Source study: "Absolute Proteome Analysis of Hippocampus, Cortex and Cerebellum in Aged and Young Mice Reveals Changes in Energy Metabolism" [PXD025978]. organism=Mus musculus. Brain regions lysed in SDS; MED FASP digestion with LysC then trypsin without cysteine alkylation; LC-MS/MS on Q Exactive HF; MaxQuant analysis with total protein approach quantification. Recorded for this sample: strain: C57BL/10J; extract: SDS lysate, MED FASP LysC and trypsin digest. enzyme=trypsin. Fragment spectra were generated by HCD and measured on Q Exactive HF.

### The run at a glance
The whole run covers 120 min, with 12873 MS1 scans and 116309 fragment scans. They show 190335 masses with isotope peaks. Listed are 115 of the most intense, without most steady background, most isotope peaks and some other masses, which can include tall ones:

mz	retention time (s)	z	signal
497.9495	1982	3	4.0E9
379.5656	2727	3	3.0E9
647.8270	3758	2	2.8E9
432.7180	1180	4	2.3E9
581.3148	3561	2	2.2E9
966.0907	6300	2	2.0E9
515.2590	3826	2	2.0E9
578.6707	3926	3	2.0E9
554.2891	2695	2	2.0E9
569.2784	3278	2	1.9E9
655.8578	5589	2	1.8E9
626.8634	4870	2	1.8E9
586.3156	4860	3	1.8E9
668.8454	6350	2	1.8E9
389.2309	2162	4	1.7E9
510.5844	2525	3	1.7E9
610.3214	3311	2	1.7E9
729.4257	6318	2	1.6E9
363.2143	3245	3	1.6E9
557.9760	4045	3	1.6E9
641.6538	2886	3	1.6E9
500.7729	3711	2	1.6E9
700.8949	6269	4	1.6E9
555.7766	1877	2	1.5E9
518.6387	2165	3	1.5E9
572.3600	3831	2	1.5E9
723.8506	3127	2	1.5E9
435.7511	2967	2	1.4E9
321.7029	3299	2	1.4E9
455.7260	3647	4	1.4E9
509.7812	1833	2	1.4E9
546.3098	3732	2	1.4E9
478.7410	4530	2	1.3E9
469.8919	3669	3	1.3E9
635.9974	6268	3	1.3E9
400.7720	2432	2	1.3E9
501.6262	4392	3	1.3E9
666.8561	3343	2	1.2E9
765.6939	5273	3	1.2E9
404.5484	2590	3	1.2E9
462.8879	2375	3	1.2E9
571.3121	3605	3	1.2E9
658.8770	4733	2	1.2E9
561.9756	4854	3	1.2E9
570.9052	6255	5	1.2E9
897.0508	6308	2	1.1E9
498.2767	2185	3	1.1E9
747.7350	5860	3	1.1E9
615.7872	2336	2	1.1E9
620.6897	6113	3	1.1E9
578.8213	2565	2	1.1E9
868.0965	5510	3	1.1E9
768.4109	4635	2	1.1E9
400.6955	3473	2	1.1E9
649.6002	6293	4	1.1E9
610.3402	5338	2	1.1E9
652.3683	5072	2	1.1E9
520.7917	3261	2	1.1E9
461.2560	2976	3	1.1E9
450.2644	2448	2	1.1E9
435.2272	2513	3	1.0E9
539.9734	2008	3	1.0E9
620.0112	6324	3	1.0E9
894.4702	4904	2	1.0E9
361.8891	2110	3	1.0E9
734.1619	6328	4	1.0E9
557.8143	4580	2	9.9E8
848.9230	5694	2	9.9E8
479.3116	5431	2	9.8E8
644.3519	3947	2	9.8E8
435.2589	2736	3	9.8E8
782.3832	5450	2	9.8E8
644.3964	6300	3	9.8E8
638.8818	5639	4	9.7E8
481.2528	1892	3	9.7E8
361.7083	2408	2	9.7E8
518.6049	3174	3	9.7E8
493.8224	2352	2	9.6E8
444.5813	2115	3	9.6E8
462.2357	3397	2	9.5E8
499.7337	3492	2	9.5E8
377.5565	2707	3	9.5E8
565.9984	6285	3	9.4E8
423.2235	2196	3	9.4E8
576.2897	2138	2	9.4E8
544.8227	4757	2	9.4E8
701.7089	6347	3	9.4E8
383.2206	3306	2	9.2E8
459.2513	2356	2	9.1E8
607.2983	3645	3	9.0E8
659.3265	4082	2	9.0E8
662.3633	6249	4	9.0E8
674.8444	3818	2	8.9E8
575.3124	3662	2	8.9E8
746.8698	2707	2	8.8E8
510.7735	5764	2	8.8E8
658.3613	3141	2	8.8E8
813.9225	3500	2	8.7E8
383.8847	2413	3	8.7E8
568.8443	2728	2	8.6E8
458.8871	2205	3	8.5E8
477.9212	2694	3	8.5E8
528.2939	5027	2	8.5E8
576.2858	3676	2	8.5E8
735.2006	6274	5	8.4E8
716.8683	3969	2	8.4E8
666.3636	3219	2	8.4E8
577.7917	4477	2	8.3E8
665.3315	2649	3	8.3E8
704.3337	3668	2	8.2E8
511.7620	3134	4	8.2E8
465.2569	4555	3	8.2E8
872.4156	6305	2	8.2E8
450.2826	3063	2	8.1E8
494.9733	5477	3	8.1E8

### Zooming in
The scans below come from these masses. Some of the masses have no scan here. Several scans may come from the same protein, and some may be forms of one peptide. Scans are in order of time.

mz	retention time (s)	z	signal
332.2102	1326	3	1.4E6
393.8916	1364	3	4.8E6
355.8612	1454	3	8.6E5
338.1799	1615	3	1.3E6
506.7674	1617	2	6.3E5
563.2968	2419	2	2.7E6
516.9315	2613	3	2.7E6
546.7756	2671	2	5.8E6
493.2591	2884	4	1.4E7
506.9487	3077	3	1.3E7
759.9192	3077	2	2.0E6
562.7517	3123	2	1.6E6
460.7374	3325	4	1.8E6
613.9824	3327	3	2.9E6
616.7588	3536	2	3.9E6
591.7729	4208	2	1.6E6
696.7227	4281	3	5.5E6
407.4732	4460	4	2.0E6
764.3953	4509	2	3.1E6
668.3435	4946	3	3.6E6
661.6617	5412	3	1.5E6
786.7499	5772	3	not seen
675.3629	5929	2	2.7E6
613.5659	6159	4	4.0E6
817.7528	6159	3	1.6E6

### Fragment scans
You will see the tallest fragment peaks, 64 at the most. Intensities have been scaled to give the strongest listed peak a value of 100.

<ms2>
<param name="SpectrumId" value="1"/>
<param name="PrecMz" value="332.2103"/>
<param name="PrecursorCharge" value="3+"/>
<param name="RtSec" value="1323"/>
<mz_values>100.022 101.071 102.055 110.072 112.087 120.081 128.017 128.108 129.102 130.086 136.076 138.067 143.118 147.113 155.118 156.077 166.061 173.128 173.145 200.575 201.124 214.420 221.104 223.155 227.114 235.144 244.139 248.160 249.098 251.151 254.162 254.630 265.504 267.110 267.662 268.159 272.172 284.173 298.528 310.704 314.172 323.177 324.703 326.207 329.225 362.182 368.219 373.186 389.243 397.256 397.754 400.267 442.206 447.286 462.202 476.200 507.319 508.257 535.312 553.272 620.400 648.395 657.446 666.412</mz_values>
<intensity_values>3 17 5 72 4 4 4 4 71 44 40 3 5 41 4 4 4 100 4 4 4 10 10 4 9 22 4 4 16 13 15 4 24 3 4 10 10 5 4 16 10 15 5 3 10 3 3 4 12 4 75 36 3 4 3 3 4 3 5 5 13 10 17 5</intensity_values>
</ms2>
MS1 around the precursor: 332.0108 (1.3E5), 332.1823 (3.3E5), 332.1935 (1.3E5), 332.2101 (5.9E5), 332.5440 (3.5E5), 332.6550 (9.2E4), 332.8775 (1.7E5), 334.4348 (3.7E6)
Peak annotations:
147.113  y1 +K
657.446  y6
329.225  y6^2+
397.754  y7^2+ +H
265.504  y7^3+
447.286  y8^2+ +V
298.528  y8^3+
201.124  b2 +TV
368.219  b7^2+
129.102  y1-H2O
130.086  y1-NH3
389.243  y7-NH3^2+
173.128  a2
326.207  precursor-H2O^3+
223.155  int(HL-CO)
251.151  int(HL)
110.072  immonium H
112.087  immonium R-NH3
Match: TVHLRGALK (prob. 70%)
Protein: Triple functional domain protein (Trio, Q0KL02), if the peptide is right

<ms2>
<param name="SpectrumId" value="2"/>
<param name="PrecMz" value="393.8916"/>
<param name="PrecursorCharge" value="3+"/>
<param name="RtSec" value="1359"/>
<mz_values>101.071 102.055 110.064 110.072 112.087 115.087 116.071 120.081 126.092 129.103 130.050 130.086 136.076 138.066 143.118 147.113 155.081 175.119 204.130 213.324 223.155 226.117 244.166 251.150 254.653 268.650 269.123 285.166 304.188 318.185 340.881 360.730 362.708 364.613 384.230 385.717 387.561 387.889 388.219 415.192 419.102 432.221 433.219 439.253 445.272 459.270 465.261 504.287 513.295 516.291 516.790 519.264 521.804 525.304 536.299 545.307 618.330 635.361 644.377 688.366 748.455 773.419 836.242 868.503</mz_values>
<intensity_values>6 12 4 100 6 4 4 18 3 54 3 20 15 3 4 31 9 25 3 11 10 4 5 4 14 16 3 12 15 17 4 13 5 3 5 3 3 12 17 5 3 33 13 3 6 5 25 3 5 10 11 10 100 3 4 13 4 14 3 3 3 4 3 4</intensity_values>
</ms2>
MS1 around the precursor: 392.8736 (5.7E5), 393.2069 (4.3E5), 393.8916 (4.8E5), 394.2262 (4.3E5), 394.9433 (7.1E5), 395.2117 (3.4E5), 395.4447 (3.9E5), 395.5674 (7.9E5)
Peak annotations:
175.119  y1 +R
432.221  y3 +QE
545.307  y4 +I
644.377  y5 +V
773.419  y6 +E
465.261  y7^2+ +R
521.804  y8^2+ +I
251.150  b2 +HI
204.130  b3^2+ +R
536.299  b4 +E
268.650  b4^2+
635.361  b5 +V
318.185  b5^2+
748.455  b6 +I
415.192  y3-NH3
513.295  y8-NH3^2+
519.264  b4-NH3
618.330  b5-NH3
223.155  a2
387.889  precursor-H2O^3+
388.219  precursor-NH3^3+
101.071  immonium Q
102.055  immonium E
110.072  immonium H
112.087  immonium R-NH3
Match: HIREVIQER (prob. 99%)
Protein: Triple functional domain protein (Trio, Q0KL02)

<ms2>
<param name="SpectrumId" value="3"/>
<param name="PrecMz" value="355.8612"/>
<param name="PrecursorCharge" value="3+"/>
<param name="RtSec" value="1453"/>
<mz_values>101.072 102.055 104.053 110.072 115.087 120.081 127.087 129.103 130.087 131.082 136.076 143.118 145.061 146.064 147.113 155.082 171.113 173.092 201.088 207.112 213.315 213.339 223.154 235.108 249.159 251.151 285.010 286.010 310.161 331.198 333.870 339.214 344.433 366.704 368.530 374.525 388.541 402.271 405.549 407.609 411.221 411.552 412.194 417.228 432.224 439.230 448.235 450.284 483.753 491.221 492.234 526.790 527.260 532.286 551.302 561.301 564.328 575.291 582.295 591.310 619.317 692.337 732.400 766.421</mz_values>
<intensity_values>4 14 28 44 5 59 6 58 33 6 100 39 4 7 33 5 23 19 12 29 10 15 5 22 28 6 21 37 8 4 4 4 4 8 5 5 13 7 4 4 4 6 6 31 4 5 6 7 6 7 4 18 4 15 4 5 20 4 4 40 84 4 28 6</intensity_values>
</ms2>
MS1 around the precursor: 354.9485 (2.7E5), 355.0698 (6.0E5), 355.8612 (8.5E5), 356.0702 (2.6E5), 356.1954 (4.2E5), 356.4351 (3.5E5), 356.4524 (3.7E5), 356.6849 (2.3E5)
Peak annotations:
147.113  y1 +K
532.286  y5
619.317  y6 +S
310.161  y6^2+
732.400  y7 +L
366.704  y7^2+
448.235  y8^2+ +Y
483.753  y9^2+ +A
171.113  b2 +VA
591.310  b6
129.103  y1-H2O
130.087  y1-NH3
439.230  y8-H2O^2+
143.118  a2
145.061  int(SG)
207.112  int(AY-CO)
235.108  int(AY)
136.076  immonium Y
Match: VAYLSGGRDK (prob. 99%)
Protein: Triple functional domain protein (Trio, Q0KL02)

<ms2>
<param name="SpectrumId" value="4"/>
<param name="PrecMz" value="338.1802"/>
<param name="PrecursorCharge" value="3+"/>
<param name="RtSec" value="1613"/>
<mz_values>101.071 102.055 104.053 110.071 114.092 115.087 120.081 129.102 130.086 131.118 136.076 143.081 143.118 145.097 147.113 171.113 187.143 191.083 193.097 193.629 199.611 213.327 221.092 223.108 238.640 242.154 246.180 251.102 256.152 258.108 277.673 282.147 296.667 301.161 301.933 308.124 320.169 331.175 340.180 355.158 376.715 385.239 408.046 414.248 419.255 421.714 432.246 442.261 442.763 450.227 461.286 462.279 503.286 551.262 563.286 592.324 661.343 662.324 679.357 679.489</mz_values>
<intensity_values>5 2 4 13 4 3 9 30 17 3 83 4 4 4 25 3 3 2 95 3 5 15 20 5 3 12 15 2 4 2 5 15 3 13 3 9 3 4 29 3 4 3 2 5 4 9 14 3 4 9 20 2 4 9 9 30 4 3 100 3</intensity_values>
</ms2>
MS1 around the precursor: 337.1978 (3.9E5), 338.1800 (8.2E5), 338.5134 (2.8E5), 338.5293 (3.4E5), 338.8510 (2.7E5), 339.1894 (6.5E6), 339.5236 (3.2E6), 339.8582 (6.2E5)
Peak annotations:
147.113  y1 +K
461.286  y4 +TRG
592.324  y5 +M
296.667  y5^2+
679.357  y6 +S
340.180  y6^2+
421.714  y7^2+ +Y
450.227  y8^2+ +G
171.113  b2 +LG
129.102  y1-H2O
130.086  y1-NH3
661.343  y6-H2O
662.324  y6-NH3
331.175  y6-H2O^2+
143.118  a2
193.097  int(GY-CO)
221.092  int(GY)
223.108  int(YS-CO)
251.102  int(YS)
308.124  int(GYS)
104.053  immonium M
136.076  immonium Y
Match: LGYSMTRGK (prob. 99%)
Protein: Tumor protein p63-regulated gene 1-like protein (Tprg1l, Q9DBS2)

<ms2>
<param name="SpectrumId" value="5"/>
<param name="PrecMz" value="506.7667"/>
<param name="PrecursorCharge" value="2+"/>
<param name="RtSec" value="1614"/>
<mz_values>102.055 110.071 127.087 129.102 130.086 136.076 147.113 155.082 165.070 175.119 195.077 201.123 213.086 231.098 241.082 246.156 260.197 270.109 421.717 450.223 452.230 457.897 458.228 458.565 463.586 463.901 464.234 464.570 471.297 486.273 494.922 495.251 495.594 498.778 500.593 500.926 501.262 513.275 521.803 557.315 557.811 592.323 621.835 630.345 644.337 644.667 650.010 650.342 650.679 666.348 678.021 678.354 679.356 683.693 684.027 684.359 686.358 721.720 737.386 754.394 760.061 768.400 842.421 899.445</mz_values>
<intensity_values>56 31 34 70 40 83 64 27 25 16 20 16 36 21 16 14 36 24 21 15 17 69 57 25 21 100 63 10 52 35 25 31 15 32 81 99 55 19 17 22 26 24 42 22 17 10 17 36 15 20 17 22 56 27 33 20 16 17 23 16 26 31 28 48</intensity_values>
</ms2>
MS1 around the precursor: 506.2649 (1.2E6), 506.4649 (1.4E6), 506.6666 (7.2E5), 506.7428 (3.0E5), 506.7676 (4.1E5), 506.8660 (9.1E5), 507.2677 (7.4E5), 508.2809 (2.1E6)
Same neutral mass as scan 4, in a different charge state and at about the same time. Recurring here: that scan's y1, y5, y6, y7^2+ and y8^2+.
Peak annotations:
147.113  y1 +K
592.323  y5
679.356  y6 +S
842.421  y7 +Y
421.717  y7^2+
899.445  y8 +G
450.223  y8^2+
129.102  y1-H2O
130.086  y1-NH3
136.076  immonium Y
Match: LGYSMTRGK (prob. 99%)
Protein: Tumor protein p63-regulated gene 1-like protein (Tprg1l, Q9DBS2)

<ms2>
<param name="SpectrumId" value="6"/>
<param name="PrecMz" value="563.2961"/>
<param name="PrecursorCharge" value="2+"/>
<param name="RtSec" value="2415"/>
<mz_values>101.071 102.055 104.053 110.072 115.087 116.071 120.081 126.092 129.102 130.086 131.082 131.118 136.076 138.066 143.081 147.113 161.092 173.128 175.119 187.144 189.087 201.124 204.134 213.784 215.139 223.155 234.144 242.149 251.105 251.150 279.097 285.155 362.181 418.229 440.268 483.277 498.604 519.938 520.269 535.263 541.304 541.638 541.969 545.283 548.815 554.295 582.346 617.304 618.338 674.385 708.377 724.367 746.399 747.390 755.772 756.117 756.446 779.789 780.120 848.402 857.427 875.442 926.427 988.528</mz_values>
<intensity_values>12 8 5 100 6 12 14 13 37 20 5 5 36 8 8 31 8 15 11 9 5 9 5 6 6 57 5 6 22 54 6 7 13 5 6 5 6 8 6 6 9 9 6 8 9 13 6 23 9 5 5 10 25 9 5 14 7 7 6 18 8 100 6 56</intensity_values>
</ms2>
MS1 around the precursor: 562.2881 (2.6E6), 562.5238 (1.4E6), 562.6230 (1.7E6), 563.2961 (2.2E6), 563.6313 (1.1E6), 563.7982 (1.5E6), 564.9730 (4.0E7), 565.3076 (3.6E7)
Peak annotations:
175.119  y1 +R
618.338  y5
746.399  y6 +Q
875.442  y7 +E
988.528  y8 +L
251.150  b2 +HL
857.427  y7-H2O
362.181  b3-H2O
223.155  a2
554.295  precursor-H2O^2+
242.149  int(QL)
101.071  immonium Q
102.055  immonium E
110.072  immonium H
Match: HLEQCVQLR (prob. 99%)
Protein: Triple functional domain protein (Trio, Q0KL02)

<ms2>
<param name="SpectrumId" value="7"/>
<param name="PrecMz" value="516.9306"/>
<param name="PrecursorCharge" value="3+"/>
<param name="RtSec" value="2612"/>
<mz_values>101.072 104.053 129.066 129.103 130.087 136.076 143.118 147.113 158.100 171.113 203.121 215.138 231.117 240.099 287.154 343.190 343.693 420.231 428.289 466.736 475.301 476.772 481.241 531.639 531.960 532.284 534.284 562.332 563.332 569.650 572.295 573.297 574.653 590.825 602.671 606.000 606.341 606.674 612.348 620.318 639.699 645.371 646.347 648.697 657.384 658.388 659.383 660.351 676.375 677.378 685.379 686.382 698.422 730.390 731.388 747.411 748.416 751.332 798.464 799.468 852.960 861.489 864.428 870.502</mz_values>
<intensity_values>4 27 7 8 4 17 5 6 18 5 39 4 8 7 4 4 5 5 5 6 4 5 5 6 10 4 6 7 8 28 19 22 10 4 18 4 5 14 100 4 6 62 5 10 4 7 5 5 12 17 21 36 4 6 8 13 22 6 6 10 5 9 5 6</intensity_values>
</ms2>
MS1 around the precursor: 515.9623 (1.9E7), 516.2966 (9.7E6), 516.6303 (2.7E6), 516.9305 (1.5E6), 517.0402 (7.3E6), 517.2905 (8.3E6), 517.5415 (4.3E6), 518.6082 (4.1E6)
Peak annotations:
147.113  y1 +K
420.231  y7^2+
476.772  y8^2+ +L
534.284  y9^2+ +D
590.825  y10^2+ +L
240.099  b2 +(pyro)-QQ
129.103  y1-H2O
130.087  y1-NH3
646.347  y11-H2O^2+
101.072  immonium Q
Match: (pyro)-QQELDLAAEQHRK (prob. 90%)
Protein: Triple functional domain protein (Trio, Q0KL02)
Probable co-eluting peptide: RWTQLLANSATRK, 3+, precursor 515.63. Ions: b2 343.190, y4 475.301, y5 562.332, b4 572.295, y6 676.375, b5 685.379, y7 747.411, b6 798.464

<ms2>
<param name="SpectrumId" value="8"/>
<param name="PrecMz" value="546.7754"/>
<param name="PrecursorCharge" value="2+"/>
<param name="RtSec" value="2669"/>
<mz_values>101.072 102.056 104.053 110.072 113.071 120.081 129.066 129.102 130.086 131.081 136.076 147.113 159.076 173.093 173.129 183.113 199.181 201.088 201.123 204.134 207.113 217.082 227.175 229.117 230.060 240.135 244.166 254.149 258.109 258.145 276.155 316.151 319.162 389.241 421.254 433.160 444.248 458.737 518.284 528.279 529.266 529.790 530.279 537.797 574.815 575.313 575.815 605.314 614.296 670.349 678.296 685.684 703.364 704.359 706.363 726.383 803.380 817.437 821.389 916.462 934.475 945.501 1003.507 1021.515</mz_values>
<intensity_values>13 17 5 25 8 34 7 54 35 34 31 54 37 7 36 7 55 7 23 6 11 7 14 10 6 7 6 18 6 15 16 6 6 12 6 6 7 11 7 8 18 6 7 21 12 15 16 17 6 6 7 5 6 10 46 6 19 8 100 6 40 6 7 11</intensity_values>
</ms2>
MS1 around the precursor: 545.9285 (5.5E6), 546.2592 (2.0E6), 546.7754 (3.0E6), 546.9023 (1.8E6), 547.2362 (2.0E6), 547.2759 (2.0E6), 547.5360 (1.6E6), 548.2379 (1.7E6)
Peak annotations:
147.113  y1 +K
276.155  y2 +E
389.241  y3 +L
518.284  y4 +E
605.314  y5 +S
706.363  y6 +T
821.389  y7 +D
934.475  y8 +L
1021.515  y9 +S
159.076  b2 +AS
129.102  y1-H2O
130.086  y1-NH3
258.145  y2-H2O
803.380  y7-H2O
916.462  y8-H2O
458.737  y8-H2O^2+
254.149  b3-H2O
131.081  a2
244.166  a3
173.129  int(SL-CO)
183.113  int(SL-H2O)
201.123  int(SL)
217.082  int(DT)
229.117  int(LD)
316.151  int(SLD)
433.160  int(DTSE)
102.056  immonium E
Match: ASLDTSELEK (prob. 99%)
Protein: Triple functional domain protein (Trio, Q0KL02)

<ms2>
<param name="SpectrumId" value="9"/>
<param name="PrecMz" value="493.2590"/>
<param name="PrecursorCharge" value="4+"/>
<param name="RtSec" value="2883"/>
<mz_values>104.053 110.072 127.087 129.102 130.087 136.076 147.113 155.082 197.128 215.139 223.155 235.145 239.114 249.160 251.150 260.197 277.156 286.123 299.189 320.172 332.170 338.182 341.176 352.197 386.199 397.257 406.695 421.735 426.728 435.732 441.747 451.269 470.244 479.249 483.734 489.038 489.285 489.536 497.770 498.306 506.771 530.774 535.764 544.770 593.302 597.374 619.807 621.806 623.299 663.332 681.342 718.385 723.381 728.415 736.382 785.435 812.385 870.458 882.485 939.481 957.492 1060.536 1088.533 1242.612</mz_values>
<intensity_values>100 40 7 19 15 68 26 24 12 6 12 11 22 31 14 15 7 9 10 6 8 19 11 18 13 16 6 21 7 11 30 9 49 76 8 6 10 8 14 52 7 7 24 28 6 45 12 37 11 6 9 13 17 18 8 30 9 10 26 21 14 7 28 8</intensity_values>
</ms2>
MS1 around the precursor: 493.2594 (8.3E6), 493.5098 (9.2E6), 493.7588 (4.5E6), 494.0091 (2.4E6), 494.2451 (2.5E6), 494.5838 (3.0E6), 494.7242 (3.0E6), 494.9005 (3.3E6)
Peak annotations:
147.113  y1 +K
260.197  y2 +I
397.257  y3 +H
498.306  y4 +T
597.374  y5 +V
299.189  y5^2+
728.415  y6 +M
785.435  y7 +G
882.485  y8 +P
441.747  y8^2+
277.156  b2 +YL
386.199  b6^2+
870.458  b7 +V
435.732  b7^2+
957.492  b8 +S
479.249  b8^2+
1088.533  b9 +M
544.770  b9^2+
593.302  b10^2+ +P
1242.612  b11 +G
621.806  b11^2+
129.102  y1-H2O
130.087  y1-NH3
426.728  b7-H2O^2+
939.481  b8-H2O
470.244  b8-H2O^2+
535.764  b9-H2O^2+
249.160  a2
1060.536  a9
127.087  int(PG-CO)
155.082  int(PG)
223.155  int(LH-CO)
239.114  int(TH)
251.150  int(LH)
286.123  int(MPG)
320.172  int(VTH-H2O)
338.182  int(VTH)
352.197  int(THI)
451.269  int(VTHI)
623.299  int(PGMVTH)
104.053  immonium M
110.072  immonium H
136.076  immonium Y
Match: YLHRNSVSMPGMVTHIK (prob. 99%)
Protein: Triple functional domain protein (Trio, Q0KL02)

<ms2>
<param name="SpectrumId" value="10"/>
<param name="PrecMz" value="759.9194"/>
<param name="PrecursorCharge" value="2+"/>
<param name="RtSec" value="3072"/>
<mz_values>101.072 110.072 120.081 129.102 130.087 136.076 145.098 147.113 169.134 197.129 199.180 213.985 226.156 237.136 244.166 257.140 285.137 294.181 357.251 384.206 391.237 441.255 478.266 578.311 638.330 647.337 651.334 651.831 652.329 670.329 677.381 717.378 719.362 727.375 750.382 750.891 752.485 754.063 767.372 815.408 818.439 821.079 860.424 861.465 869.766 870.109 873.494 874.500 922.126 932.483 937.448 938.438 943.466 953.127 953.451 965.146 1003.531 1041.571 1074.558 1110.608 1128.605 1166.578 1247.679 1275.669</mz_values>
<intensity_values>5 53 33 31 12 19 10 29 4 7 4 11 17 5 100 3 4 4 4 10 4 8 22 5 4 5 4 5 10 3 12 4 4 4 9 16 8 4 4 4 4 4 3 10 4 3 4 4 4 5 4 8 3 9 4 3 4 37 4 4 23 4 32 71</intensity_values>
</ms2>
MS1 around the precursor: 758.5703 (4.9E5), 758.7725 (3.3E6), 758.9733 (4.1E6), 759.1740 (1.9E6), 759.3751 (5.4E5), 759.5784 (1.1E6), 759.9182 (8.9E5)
Peak annotations:
147.113  y1 +K
244.166  y2 +P
391.237  y3 +F
478.266  y4 +S
752.485  b6
1041.571  b9 +SSD
1128.605  b10 +S
1275.669  b11 +F
129.102  y1-H2O
130.087  y1-NH3
226.156  y2-H2O
199.180  a2
1247.679  a11
101.072  immonium Q
120.081  immonium F
Match: LLQRIQSSDSFPK (prob. 90%)
Protein: Triple functional domain protein (Trio, Q0KL02)

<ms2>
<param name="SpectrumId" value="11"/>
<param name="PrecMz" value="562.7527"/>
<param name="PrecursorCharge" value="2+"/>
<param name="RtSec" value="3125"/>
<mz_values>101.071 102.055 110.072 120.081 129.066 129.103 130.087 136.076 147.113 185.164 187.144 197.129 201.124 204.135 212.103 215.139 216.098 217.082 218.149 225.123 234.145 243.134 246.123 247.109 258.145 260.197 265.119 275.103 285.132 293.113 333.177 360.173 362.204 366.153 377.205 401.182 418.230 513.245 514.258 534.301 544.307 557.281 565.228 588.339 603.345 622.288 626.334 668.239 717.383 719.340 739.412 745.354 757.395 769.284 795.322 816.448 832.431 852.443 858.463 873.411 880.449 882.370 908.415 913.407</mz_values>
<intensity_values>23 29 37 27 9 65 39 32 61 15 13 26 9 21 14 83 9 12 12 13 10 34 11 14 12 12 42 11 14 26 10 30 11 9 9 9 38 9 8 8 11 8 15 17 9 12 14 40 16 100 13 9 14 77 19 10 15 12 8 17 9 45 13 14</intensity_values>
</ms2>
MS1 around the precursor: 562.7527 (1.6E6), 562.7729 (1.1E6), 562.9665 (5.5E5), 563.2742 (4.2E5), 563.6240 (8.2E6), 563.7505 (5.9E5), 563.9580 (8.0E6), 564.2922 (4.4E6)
Peak annotations:
147.113  y1 +K
204.135  y2 +G
333.177  y3 +E
565.228  y5 +CE
668.239  y6 +C
769.284  y7 +T
882.370  y8 +L
243.134  b2 +EL
129.103  y1-H2O
130.087  y1-NH3
225.123  b2-H2O
102.055  a1
215.139  a2
Match: ELLTCCEEGK (prob. 99%)
Protein: Triple functional domain protein (Trio, Q0KL02) (or a close relative)

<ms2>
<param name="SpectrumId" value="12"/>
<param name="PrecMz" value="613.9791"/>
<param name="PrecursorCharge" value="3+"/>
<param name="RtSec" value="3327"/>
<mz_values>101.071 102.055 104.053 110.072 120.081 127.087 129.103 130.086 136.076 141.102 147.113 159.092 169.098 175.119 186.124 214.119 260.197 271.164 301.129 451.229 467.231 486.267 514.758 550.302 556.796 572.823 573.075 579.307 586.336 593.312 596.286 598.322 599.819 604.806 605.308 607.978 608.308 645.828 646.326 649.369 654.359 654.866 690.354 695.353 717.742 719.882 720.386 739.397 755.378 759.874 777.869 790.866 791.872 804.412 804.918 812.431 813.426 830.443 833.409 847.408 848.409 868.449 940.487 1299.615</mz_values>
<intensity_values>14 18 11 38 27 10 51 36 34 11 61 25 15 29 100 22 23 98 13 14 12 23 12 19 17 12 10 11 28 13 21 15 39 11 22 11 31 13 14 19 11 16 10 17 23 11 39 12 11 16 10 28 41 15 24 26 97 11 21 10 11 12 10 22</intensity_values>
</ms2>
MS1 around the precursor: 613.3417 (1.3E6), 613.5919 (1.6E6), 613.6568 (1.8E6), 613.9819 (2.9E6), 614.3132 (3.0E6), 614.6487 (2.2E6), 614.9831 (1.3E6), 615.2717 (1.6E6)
Peak annotations:
175.119  y1 +R
451.229  y3 +FE
550.302  y4 +V
649.369  y5 +V
812.431  y6 +Y
940.487  y7 +Q
1299.615  y10 +QCQ
271.164  b4^2+
514.758  b8^2+
596.286  b9^2+ +Y
645.828  b10^2+ +V
695.353  b11^2+ +V
833.409  b13^2+ +FE
607.978  precursor-H2O^3+
608.308  precursor-NH3^3+
101.071  immonium Q
102.055  immonium E
120.081  immonium F
136.076  immonium Y
646.326  b10^2+ isotope
Match: RRLDQCQQYVVFER (prob. 90%)
Protein: Triple functional domain protein (Trio, Q0KL02) (or a close relative)

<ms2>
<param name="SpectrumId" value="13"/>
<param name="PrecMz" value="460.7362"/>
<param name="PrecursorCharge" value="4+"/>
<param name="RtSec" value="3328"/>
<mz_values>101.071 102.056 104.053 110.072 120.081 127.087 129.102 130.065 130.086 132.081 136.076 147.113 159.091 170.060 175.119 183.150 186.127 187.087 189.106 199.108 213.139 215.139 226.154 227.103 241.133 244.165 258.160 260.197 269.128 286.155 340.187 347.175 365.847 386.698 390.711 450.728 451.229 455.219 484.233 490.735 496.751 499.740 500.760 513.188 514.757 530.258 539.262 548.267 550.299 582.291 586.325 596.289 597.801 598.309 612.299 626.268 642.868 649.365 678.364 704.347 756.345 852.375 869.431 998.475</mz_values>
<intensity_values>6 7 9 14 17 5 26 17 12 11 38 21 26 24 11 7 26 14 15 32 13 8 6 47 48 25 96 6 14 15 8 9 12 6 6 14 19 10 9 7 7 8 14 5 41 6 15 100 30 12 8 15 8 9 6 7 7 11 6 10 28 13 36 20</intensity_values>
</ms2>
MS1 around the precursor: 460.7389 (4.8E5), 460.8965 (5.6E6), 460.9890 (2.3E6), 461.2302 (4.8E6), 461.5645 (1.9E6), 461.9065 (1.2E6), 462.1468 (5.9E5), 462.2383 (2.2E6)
Same neutral mass as scan 12, in a different charge state and at about the same time. The peaks in common include scan 12's b8^2+, b9^2+, y1, y3, y4 and y5.
Peak annotations:
175.119  y1 +R
451.229  y3 +FE
550.299  y4 +V
649.365  y5 +V
386.698  b6^2+
450.728  b7^2+ +Q
514.757  b8^2+ +Q
596.289  b9^2+ +Y
286.155  y2-H2O
101.071  immonium Q
102.056  immonium E
120.081  immonium F
136.076  immonium Y
Match: RRLDQCQQYVVFER (prob. 90%)
Protein: Triple functional domain protein (Trio, Q0KL02) (or a close relative)

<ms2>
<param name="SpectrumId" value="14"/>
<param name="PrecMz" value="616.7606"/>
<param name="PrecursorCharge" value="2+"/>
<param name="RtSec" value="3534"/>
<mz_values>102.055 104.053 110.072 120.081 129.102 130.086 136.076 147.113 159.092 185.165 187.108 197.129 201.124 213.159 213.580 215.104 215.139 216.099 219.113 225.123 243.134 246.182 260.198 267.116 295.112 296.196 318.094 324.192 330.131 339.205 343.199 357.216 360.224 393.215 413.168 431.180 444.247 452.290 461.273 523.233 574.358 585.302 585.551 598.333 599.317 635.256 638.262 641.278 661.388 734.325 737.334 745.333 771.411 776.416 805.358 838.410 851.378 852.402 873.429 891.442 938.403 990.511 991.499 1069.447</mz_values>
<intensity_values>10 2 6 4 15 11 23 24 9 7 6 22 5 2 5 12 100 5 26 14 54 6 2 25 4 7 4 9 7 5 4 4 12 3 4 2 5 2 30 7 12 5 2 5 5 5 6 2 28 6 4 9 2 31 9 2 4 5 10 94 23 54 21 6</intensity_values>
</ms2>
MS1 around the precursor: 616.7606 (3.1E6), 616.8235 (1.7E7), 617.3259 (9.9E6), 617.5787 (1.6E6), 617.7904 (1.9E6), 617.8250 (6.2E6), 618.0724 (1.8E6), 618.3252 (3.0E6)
Peak annotations:
147.113  y1 +K
523.233  y4 +SWC
638.262  y5 +D
737.334  y6 +V
851.378  y7 +N
938.403  y8 +S
1069.447  y9 +M
295.112  b2 +YM
129.102  y1-H2O
130.086  y1-NH3
267.116  a2
104.053  immonium M
136.076  immonium Y
159.092  immonium W
Match: YMSNVDSWCK (prob. 99%)
Protein: Triple functional domain protein (Trio, Q0KL02)
Probable co-eluting peptide: ELVDDSITNVK, 2+, precursor 616.82. Ions: b2 243.134, y2 246.182, y3 360.224, y4 461.273, y5 574.358, y6 661.388, y7 776.416, y8 891.442, y9 990.511

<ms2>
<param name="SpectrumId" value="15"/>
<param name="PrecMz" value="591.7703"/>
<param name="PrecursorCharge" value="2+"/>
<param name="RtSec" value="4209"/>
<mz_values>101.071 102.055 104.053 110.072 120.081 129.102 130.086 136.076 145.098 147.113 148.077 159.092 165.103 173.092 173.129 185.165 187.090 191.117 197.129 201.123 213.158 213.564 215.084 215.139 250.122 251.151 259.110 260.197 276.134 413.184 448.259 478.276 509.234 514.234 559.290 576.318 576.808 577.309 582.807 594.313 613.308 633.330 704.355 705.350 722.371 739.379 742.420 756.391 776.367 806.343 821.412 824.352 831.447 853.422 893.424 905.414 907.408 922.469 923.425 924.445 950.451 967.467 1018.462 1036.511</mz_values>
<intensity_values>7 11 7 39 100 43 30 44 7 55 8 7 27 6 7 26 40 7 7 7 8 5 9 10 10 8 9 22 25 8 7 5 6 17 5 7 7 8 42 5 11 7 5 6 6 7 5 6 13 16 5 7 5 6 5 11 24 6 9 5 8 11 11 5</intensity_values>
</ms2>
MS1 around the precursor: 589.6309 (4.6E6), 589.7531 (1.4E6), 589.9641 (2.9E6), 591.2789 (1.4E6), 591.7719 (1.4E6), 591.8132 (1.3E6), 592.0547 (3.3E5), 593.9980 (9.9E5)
Peak annotations:
147.113  y1 +K
250.122  y2 +C
413.184  y3 +Y
514.234  y4 +T
613.308  y5 +V
776.367  y6 +Y
907.408  y7 +M
276.134  b2 +FQ
129.102  y1-H2O
130.086  y1-NH3
509.234  y8-H2O^2+
259.110  b2-NH3
101.071  immonium Q
104.053  immonium M
120.081  immonium F
136.076  immonium Y
Match: FQMYVTYCK (prob. 99%)
Protein: Triple functional domain protein (Trio, Q0KL02) (or a close relative)

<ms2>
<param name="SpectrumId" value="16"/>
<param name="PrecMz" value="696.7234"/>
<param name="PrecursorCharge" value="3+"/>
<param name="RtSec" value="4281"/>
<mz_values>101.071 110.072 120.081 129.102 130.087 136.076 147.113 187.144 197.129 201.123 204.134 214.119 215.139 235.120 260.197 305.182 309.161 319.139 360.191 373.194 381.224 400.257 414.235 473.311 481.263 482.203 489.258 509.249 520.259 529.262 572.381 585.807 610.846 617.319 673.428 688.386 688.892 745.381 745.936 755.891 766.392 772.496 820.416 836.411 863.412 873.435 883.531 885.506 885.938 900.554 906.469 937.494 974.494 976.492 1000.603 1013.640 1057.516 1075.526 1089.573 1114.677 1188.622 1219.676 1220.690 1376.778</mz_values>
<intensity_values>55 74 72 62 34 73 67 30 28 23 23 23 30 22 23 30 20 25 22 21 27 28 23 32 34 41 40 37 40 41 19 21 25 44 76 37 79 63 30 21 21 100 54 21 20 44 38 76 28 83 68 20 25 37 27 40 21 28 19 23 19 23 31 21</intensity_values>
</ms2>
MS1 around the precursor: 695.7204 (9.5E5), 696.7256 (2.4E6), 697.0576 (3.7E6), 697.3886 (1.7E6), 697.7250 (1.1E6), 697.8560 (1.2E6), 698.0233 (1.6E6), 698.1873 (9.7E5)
Peak annotations:
147.113  y1 +K
260.197  y2 +I
473.311  y4 +NV
572.381  y5 +V
673.428  y6 +T
772.496  y7 +V
900.554  y8 +Q
1013.640  y9 +L
1114.677  y10 +T
489.258  b4
617.319  b5 +Q
309.161  b5^2+
745.381  b6 +Q
373.194  b6^2+
873.435  b7 +Q
974.494  b8 +T
1075.526  b9 +T
1188.622  b10 +L
129.102  y1-H2O
130.087  y1-NH3
883.531  y8-NH3
1057.516  b9-H2O
529.262  b9-H2O^2+
585.807  b10-H2O^2+
906.469  b16-NH3^2+
187.144  int(TL-CO)
197.129  int(TL-H2O)
201.123  int(VT)
214.119  int(VN)
215.139  int(TL)
414.235  int(VTVN)
101.071  immonium Q
120.081  immonium F
Match: RFGQQQQTTLQVTVNVIK (prob. 99%)
Protein: Triple functional domain protein (Trio, Q0KL02)

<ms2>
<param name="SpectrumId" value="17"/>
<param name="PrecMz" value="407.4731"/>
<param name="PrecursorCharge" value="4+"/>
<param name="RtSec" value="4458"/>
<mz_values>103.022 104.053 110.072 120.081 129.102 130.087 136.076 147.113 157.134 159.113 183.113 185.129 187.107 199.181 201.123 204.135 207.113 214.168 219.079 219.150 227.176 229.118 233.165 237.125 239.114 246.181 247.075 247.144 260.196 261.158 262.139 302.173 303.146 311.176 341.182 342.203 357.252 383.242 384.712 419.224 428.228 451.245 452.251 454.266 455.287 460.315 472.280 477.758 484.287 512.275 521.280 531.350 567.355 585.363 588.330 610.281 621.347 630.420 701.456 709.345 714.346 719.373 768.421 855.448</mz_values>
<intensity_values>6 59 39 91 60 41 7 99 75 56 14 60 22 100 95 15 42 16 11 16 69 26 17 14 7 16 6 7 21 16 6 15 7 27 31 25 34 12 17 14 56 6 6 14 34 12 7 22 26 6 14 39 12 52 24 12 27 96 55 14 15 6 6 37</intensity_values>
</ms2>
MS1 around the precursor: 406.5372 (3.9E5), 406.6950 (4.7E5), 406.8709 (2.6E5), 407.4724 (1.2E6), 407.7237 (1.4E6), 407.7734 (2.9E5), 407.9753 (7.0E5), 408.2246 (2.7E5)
Peak annotations:
147.113  y1 +K
246.181  y2 +V
383.242  y3 +H
484.287  y4 +T
621.347  y5 +H
311.176  y5^2+
768.421  y6 +F
384.712  y6^2+
855.448  y7 +S
428.228  y7^2+
477.758  y8^2+ +V
521.280  y9^2+ +S
227.176  b2 +IL
455.287  b4 +LD
129.102  y1-H2O
130.087  y1-NH3
302.173  y5-H2O^2+
419.224  y7-H2O^2+
512.275  y9-H2O^2+
199.181  a2
159.113  int(SV-CO)
187.107  int(SV)
201.123  int(LD-CO)
219.079  int(MS)
229.118  int(LD)
239.114  int(HT)
247.075  int(DM)
342.203  int(LLD)
104.053  immonium M
110.072  immonium H
120.081  immonium F
Match: ILLDMSVSFHTHVK (prob. 99%)
Protein: Triple functional domain protein (Trio, Q0KL02)

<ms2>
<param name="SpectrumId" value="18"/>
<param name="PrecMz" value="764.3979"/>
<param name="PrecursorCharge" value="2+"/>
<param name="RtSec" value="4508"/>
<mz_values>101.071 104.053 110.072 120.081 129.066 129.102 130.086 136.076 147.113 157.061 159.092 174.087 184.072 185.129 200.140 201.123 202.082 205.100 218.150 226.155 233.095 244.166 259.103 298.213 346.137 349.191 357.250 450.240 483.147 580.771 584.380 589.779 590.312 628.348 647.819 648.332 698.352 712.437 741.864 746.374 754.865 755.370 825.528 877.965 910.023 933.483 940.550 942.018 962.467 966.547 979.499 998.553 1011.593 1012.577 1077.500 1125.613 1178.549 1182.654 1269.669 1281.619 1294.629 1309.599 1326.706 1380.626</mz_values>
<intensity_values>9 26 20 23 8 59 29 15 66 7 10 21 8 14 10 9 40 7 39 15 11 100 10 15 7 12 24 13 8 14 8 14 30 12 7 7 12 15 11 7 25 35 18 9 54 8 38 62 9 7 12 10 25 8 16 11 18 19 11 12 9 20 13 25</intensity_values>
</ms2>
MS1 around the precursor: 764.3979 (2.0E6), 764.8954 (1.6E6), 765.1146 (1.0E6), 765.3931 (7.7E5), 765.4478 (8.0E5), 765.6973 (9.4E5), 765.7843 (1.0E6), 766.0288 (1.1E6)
Peak annotations:
147.113  y1 +K
244.166  y2 +P
357.250  y3 +L
584.380  y5 +NL
712.437  y6 +Q
825.528  y7 +L
940.550  y8 +D
1011.593  y9 +A
1182.654  y11 +GN
1269.669  y12 +S
1326.706  y13 +G
202.082  b2 +NS
259.103  b3 +G
346.137  b4 +S
129.102  y1-H2O
130.086  y1-NH3
226.155  y2-H2O
184.072  b2-H2O
174.087  a2
101.071  immonium Q
Match: NSGSGNADLQNLLPK (prob. 90%)
Protein: Triple functional domain protein (Trio, Q0KL02)

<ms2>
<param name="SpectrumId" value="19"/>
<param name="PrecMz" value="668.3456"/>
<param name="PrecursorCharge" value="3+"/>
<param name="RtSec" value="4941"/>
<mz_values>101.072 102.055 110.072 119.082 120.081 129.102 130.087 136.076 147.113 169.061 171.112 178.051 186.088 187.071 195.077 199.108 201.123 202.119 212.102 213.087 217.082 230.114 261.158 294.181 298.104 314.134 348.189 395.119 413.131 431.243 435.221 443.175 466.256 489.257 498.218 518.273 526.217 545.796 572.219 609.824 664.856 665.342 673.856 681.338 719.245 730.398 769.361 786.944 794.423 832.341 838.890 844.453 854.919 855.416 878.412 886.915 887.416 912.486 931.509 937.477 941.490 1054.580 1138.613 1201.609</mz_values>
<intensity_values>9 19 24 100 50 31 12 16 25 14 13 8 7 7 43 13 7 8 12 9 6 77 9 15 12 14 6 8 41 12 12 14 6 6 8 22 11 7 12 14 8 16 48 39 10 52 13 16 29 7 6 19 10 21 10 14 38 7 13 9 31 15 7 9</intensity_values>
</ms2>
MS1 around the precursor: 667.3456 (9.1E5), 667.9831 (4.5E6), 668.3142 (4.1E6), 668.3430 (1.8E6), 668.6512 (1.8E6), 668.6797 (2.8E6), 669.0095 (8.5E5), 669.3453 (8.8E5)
Peak annotations:
147.113  y1 +K
261.158  y2 +N
348.189  y3 +S
435.221  y4 +S
489.257  y9^2+
545.796  y10^2+ +L
609.824  y11^2+ +Q
673.856  y12^2+ +Q
730.398  y13^2+ +I
786.944  y14^2+ +L
844.453  y15^2+ +D
937.477  y17^2+ +GE
187.071  b2 +EG
129.102  y1-H2O
130.087  y1-NH3
1201.609  y11-NH3
664.856  y12-H2O^2+
665.342  y12-NH3^2+
169.061  b2-H2O
298.104  b3-H2O
413.131  b4-H2O
526.217  b5-H2O
102.055  a1
101.072  immonium Q
Match: EGEDLIQQLRDSAISSNK (prob. 90%)
Protein: Triple functional domain protein (Trio, Q0KL02)
Probable co-eluting peptide: TQPTDEEM(ox)LFIYSHFK, 3+, precursor 667.98. Ions: b2 230.114, y2 294.181, y3 431.243, y4 518.273, y5 681.338, y6 794.423, y7 941.490, y8 1054.580

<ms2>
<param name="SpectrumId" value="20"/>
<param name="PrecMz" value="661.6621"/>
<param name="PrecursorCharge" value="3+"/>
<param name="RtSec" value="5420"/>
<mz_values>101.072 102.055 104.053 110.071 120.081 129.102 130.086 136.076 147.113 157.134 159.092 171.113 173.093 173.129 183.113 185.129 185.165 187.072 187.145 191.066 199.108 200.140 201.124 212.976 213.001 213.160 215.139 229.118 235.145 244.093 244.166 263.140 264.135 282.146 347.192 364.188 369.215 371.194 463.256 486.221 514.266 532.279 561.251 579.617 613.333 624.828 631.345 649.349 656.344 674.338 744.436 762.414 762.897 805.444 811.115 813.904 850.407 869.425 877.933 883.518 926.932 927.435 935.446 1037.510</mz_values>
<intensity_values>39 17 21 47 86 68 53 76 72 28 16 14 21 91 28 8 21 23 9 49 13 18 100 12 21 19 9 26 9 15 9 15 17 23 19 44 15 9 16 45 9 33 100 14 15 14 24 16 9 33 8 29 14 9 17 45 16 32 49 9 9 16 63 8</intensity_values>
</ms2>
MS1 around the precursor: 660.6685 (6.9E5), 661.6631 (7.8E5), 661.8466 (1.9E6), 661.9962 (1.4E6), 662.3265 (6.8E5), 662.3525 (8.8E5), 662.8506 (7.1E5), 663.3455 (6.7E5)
Peak annotations:
147.113  y1 +K
347.192  y3 +AE
624.828  y10^2+
813.904  y13^2+ +CFQ
877.933  y14^2+ +Q
935.446  y15^2+ +D
229.118  b2 +LD
129.102  y1-H2O
130.086  y1-NH3
869.425  y14-NH3^2+
926.932  y15-NH3^2+
201.124  a2
101.072  immonium Q
102.055  immonium E
120.081  immonium F
927.435  y15-NH3^2+ isotope
Match: LDQCFQLRLFEQDAEK (prob. 90%)
Protein: Triple functional domain protein (Trio, Q0KL02) (or a close relative)

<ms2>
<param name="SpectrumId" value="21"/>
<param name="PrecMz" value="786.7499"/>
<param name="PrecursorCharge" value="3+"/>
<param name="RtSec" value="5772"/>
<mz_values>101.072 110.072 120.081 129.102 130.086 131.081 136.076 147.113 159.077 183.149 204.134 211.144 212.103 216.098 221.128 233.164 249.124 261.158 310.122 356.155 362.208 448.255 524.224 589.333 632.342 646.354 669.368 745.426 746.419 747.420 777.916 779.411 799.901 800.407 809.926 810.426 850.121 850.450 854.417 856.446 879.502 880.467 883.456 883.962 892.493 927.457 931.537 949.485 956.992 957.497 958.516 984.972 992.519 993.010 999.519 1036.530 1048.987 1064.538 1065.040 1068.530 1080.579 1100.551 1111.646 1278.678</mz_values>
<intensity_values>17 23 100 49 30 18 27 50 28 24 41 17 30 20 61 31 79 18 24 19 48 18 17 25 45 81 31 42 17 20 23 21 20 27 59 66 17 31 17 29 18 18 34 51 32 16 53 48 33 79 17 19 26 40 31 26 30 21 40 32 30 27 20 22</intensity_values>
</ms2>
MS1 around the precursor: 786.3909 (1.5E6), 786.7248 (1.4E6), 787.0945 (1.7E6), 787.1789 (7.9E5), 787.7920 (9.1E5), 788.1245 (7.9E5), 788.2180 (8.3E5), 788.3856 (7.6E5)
Peak annotations:
147.113  y1 +K
204.134  y2 +G
448.255  y4 +PF
632.342  y6 +PS
779.411  y7 +F
880.467  y8 +T
1068.530  y10 +ST
1278.678  y12 +PL
669.368  b7
879.502  b9 +PL
1080.579  b11 +NS
129.102  y1-H2O
130.086  y1-NH3
120.081  immonium F
Match: TRPGAVSPLNSPLSTTFPSPFGK (prob. 90%); alternatively TFLVWINEEDHLRVISMQK (prob. 5%)
The evidence is split between these peptides.
Protein: Triple functional domain protein (Trio, Q0KL02)

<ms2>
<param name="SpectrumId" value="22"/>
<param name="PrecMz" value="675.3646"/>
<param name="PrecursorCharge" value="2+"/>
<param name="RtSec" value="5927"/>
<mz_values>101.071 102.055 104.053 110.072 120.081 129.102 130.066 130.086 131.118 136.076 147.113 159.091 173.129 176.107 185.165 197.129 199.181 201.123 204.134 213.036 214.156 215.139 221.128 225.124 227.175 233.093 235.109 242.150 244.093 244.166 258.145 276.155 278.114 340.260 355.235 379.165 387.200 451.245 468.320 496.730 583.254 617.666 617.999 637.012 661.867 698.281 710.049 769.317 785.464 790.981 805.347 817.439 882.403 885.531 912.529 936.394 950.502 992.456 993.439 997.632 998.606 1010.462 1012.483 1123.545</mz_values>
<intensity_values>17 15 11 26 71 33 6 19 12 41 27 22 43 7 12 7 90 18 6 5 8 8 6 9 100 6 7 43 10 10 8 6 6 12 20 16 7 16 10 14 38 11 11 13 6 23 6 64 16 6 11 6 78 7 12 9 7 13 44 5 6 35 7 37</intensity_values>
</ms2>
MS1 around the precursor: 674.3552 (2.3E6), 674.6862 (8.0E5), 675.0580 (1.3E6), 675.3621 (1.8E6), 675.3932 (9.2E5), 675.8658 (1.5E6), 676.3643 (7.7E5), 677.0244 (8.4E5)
Peak annotations:
147.113  y1 +K
276.155  y2 +E
379.165  y3 +C
583.254  y5 +GF
698.281  y6 +D
769.317  y7 +A
882.403  y8 +L
1010.462  y9 +Q
1123.545  y10 +I
227.175  b2 +LL
340.260  b3 +I
468.320  b4 +Q
129.102  y1-H2O
130.086  y1-NH3
258.145  y2-H2O
992.456  y9-H2O
993.439  y9-NH3
496.730  y9-H2O^2+
199.181  a2
214.156  int(IQ-CO)
242.150  int(IQ)
244.093  int(ADG)
355.235  int(LIQ)
101.071  immonium Q
102.055  immonium E
120.081  immonium F
Match: LLIQLADGFCEK (prob. 99%)
Protein: Triple functional domain protein (Trio, Q0KL02)

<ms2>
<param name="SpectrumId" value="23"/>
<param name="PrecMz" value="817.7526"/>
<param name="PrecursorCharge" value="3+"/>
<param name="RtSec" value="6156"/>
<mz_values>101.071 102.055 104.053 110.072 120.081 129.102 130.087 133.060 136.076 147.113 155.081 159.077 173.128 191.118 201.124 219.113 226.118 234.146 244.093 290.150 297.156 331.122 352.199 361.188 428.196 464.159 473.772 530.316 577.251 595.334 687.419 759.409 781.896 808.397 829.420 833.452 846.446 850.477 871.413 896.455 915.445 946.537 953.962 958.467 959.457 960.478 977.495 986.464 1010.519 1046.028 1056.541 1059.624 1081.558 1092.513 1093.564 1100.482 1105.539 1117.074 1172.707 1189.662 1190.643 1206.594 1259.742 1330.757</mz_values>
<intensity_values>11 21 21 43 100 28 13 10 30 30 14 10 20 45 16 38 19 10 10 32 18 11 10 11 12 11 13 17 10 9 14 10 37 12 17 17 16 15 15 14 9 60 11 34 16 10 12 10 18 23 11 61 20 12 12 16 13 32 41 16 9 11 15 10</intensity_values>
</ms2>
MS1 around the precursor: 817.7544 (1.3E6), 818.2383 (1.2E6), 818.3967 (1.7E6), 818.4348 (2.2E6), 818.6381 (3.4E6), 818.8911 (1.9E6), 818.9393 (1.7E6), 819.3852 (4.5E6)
Peak annotations:
147.113  y1 +K
759.409  y6
846.446  y7 +S
977.495  y8 +M
1092.513  y9 +D
896.455  y15^2+
953.962  y16^2+ +D
1010.519  y17^2+ +L
1046.028  y18^2+ +A
1081.558  y19^2+ +A
1117.074  y20^2+ +A
219.113  b2 +AF
290.150  b3 +A
361.188  b4 +A
129.102  y1-H2O
130.087  y1-NH3
829.420  y7-NH3
191.118  a2
173.128  int(SI-CO)
201.124  int(SI)
101.071  immonium Q
102.055  immonium E
104.053  immonium M
110.072  immonium H
120.081  immonium F
Match: AFAAALDERSTLLDMSSIFHQK (prob. 99%)
Protein: Triple functional domain protein (Trio, Q0KL02)

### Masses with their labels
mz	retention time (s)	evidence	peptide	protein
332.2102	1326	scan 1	TVHLRGALK (uncertain)	Trio, if the peptide is right
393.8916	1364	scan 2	HIREVIQER	Trio
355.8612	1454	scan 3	VAYLSGGRDK	Trio
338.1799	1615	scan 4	LGYSMTRGK	Tprg1l
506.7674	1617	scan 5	LGYSMTRGK	Tprg1l
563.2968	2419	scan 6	HLEQCVQLR	Trio
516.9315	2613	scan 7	(pyro)-QQELDLAAEQHRK	Trio
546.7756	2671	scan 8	ASLDTSELEK	Trio
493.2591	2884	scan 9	YLHRNSVSMPGMVTHIK	Trio
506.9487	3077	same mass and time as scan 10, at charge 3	LLQRIQSSDSFPK	Trio
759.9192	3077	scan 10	LLQRIQSSDSFPK	Trio
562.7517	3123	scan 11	ELLTCCEEGK	Trio (or a close relative)
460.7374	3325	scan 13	RRLDQCQQYVVFER	Trio (or a close relative)
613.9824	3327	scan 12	RRLDQCQQYVVFER	Trio (or a close relative)
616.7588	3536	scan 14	YMSNVDSWCK	Trio
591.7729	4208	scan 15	FQMYVTYCK	Trio (or a close relative)
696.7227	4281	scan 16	RFGQQQQTTLQVTVNVIK	Trio
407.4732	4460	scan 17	ILLDMSVSFHTHVK	Trio
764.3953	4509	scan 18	NSGSGNADLQNLLPK	Trio
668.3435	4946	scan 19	EGEDLIQQLRDSAISSNK	Trio
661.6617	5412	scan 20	LDQCFQLRLFEQDAEK	Trio (or a close relative)
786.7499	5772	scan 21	TRPGAVSPLNSPLSTTFPSPFGK	Trio
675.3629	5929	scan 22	LLIQLADGFCEK	Trio
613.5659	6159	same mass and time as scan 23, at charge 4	AFAAALDERSTLLDMSSIFHQK	Trio
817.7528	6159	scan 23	AFAAALDERSTLLDMSSIFHQK	Trio

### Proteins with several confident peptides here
- Scans 2, 3, 6, 7, 8, 9, 10, 11, 12, 13, 14, 15, 16, 17, 18, 19, 20, 21, 22 and 23: 19 peptides of Triple functional domain protein (Trio, Q0KL02). These scans cover residues 73-82, 282-294, 296-310, 336-351, 432-453, 457-466, 668-681, 712-747, 889-910, 1087-1103, 1132-1145, 1198-1209, 1380-1388, 1438-1447, 1585-1593, 2121-2130 and 2452-2474 of its 3102 residues. 4 of the peptides could also come from a close relative. Scan 1 may belong here too.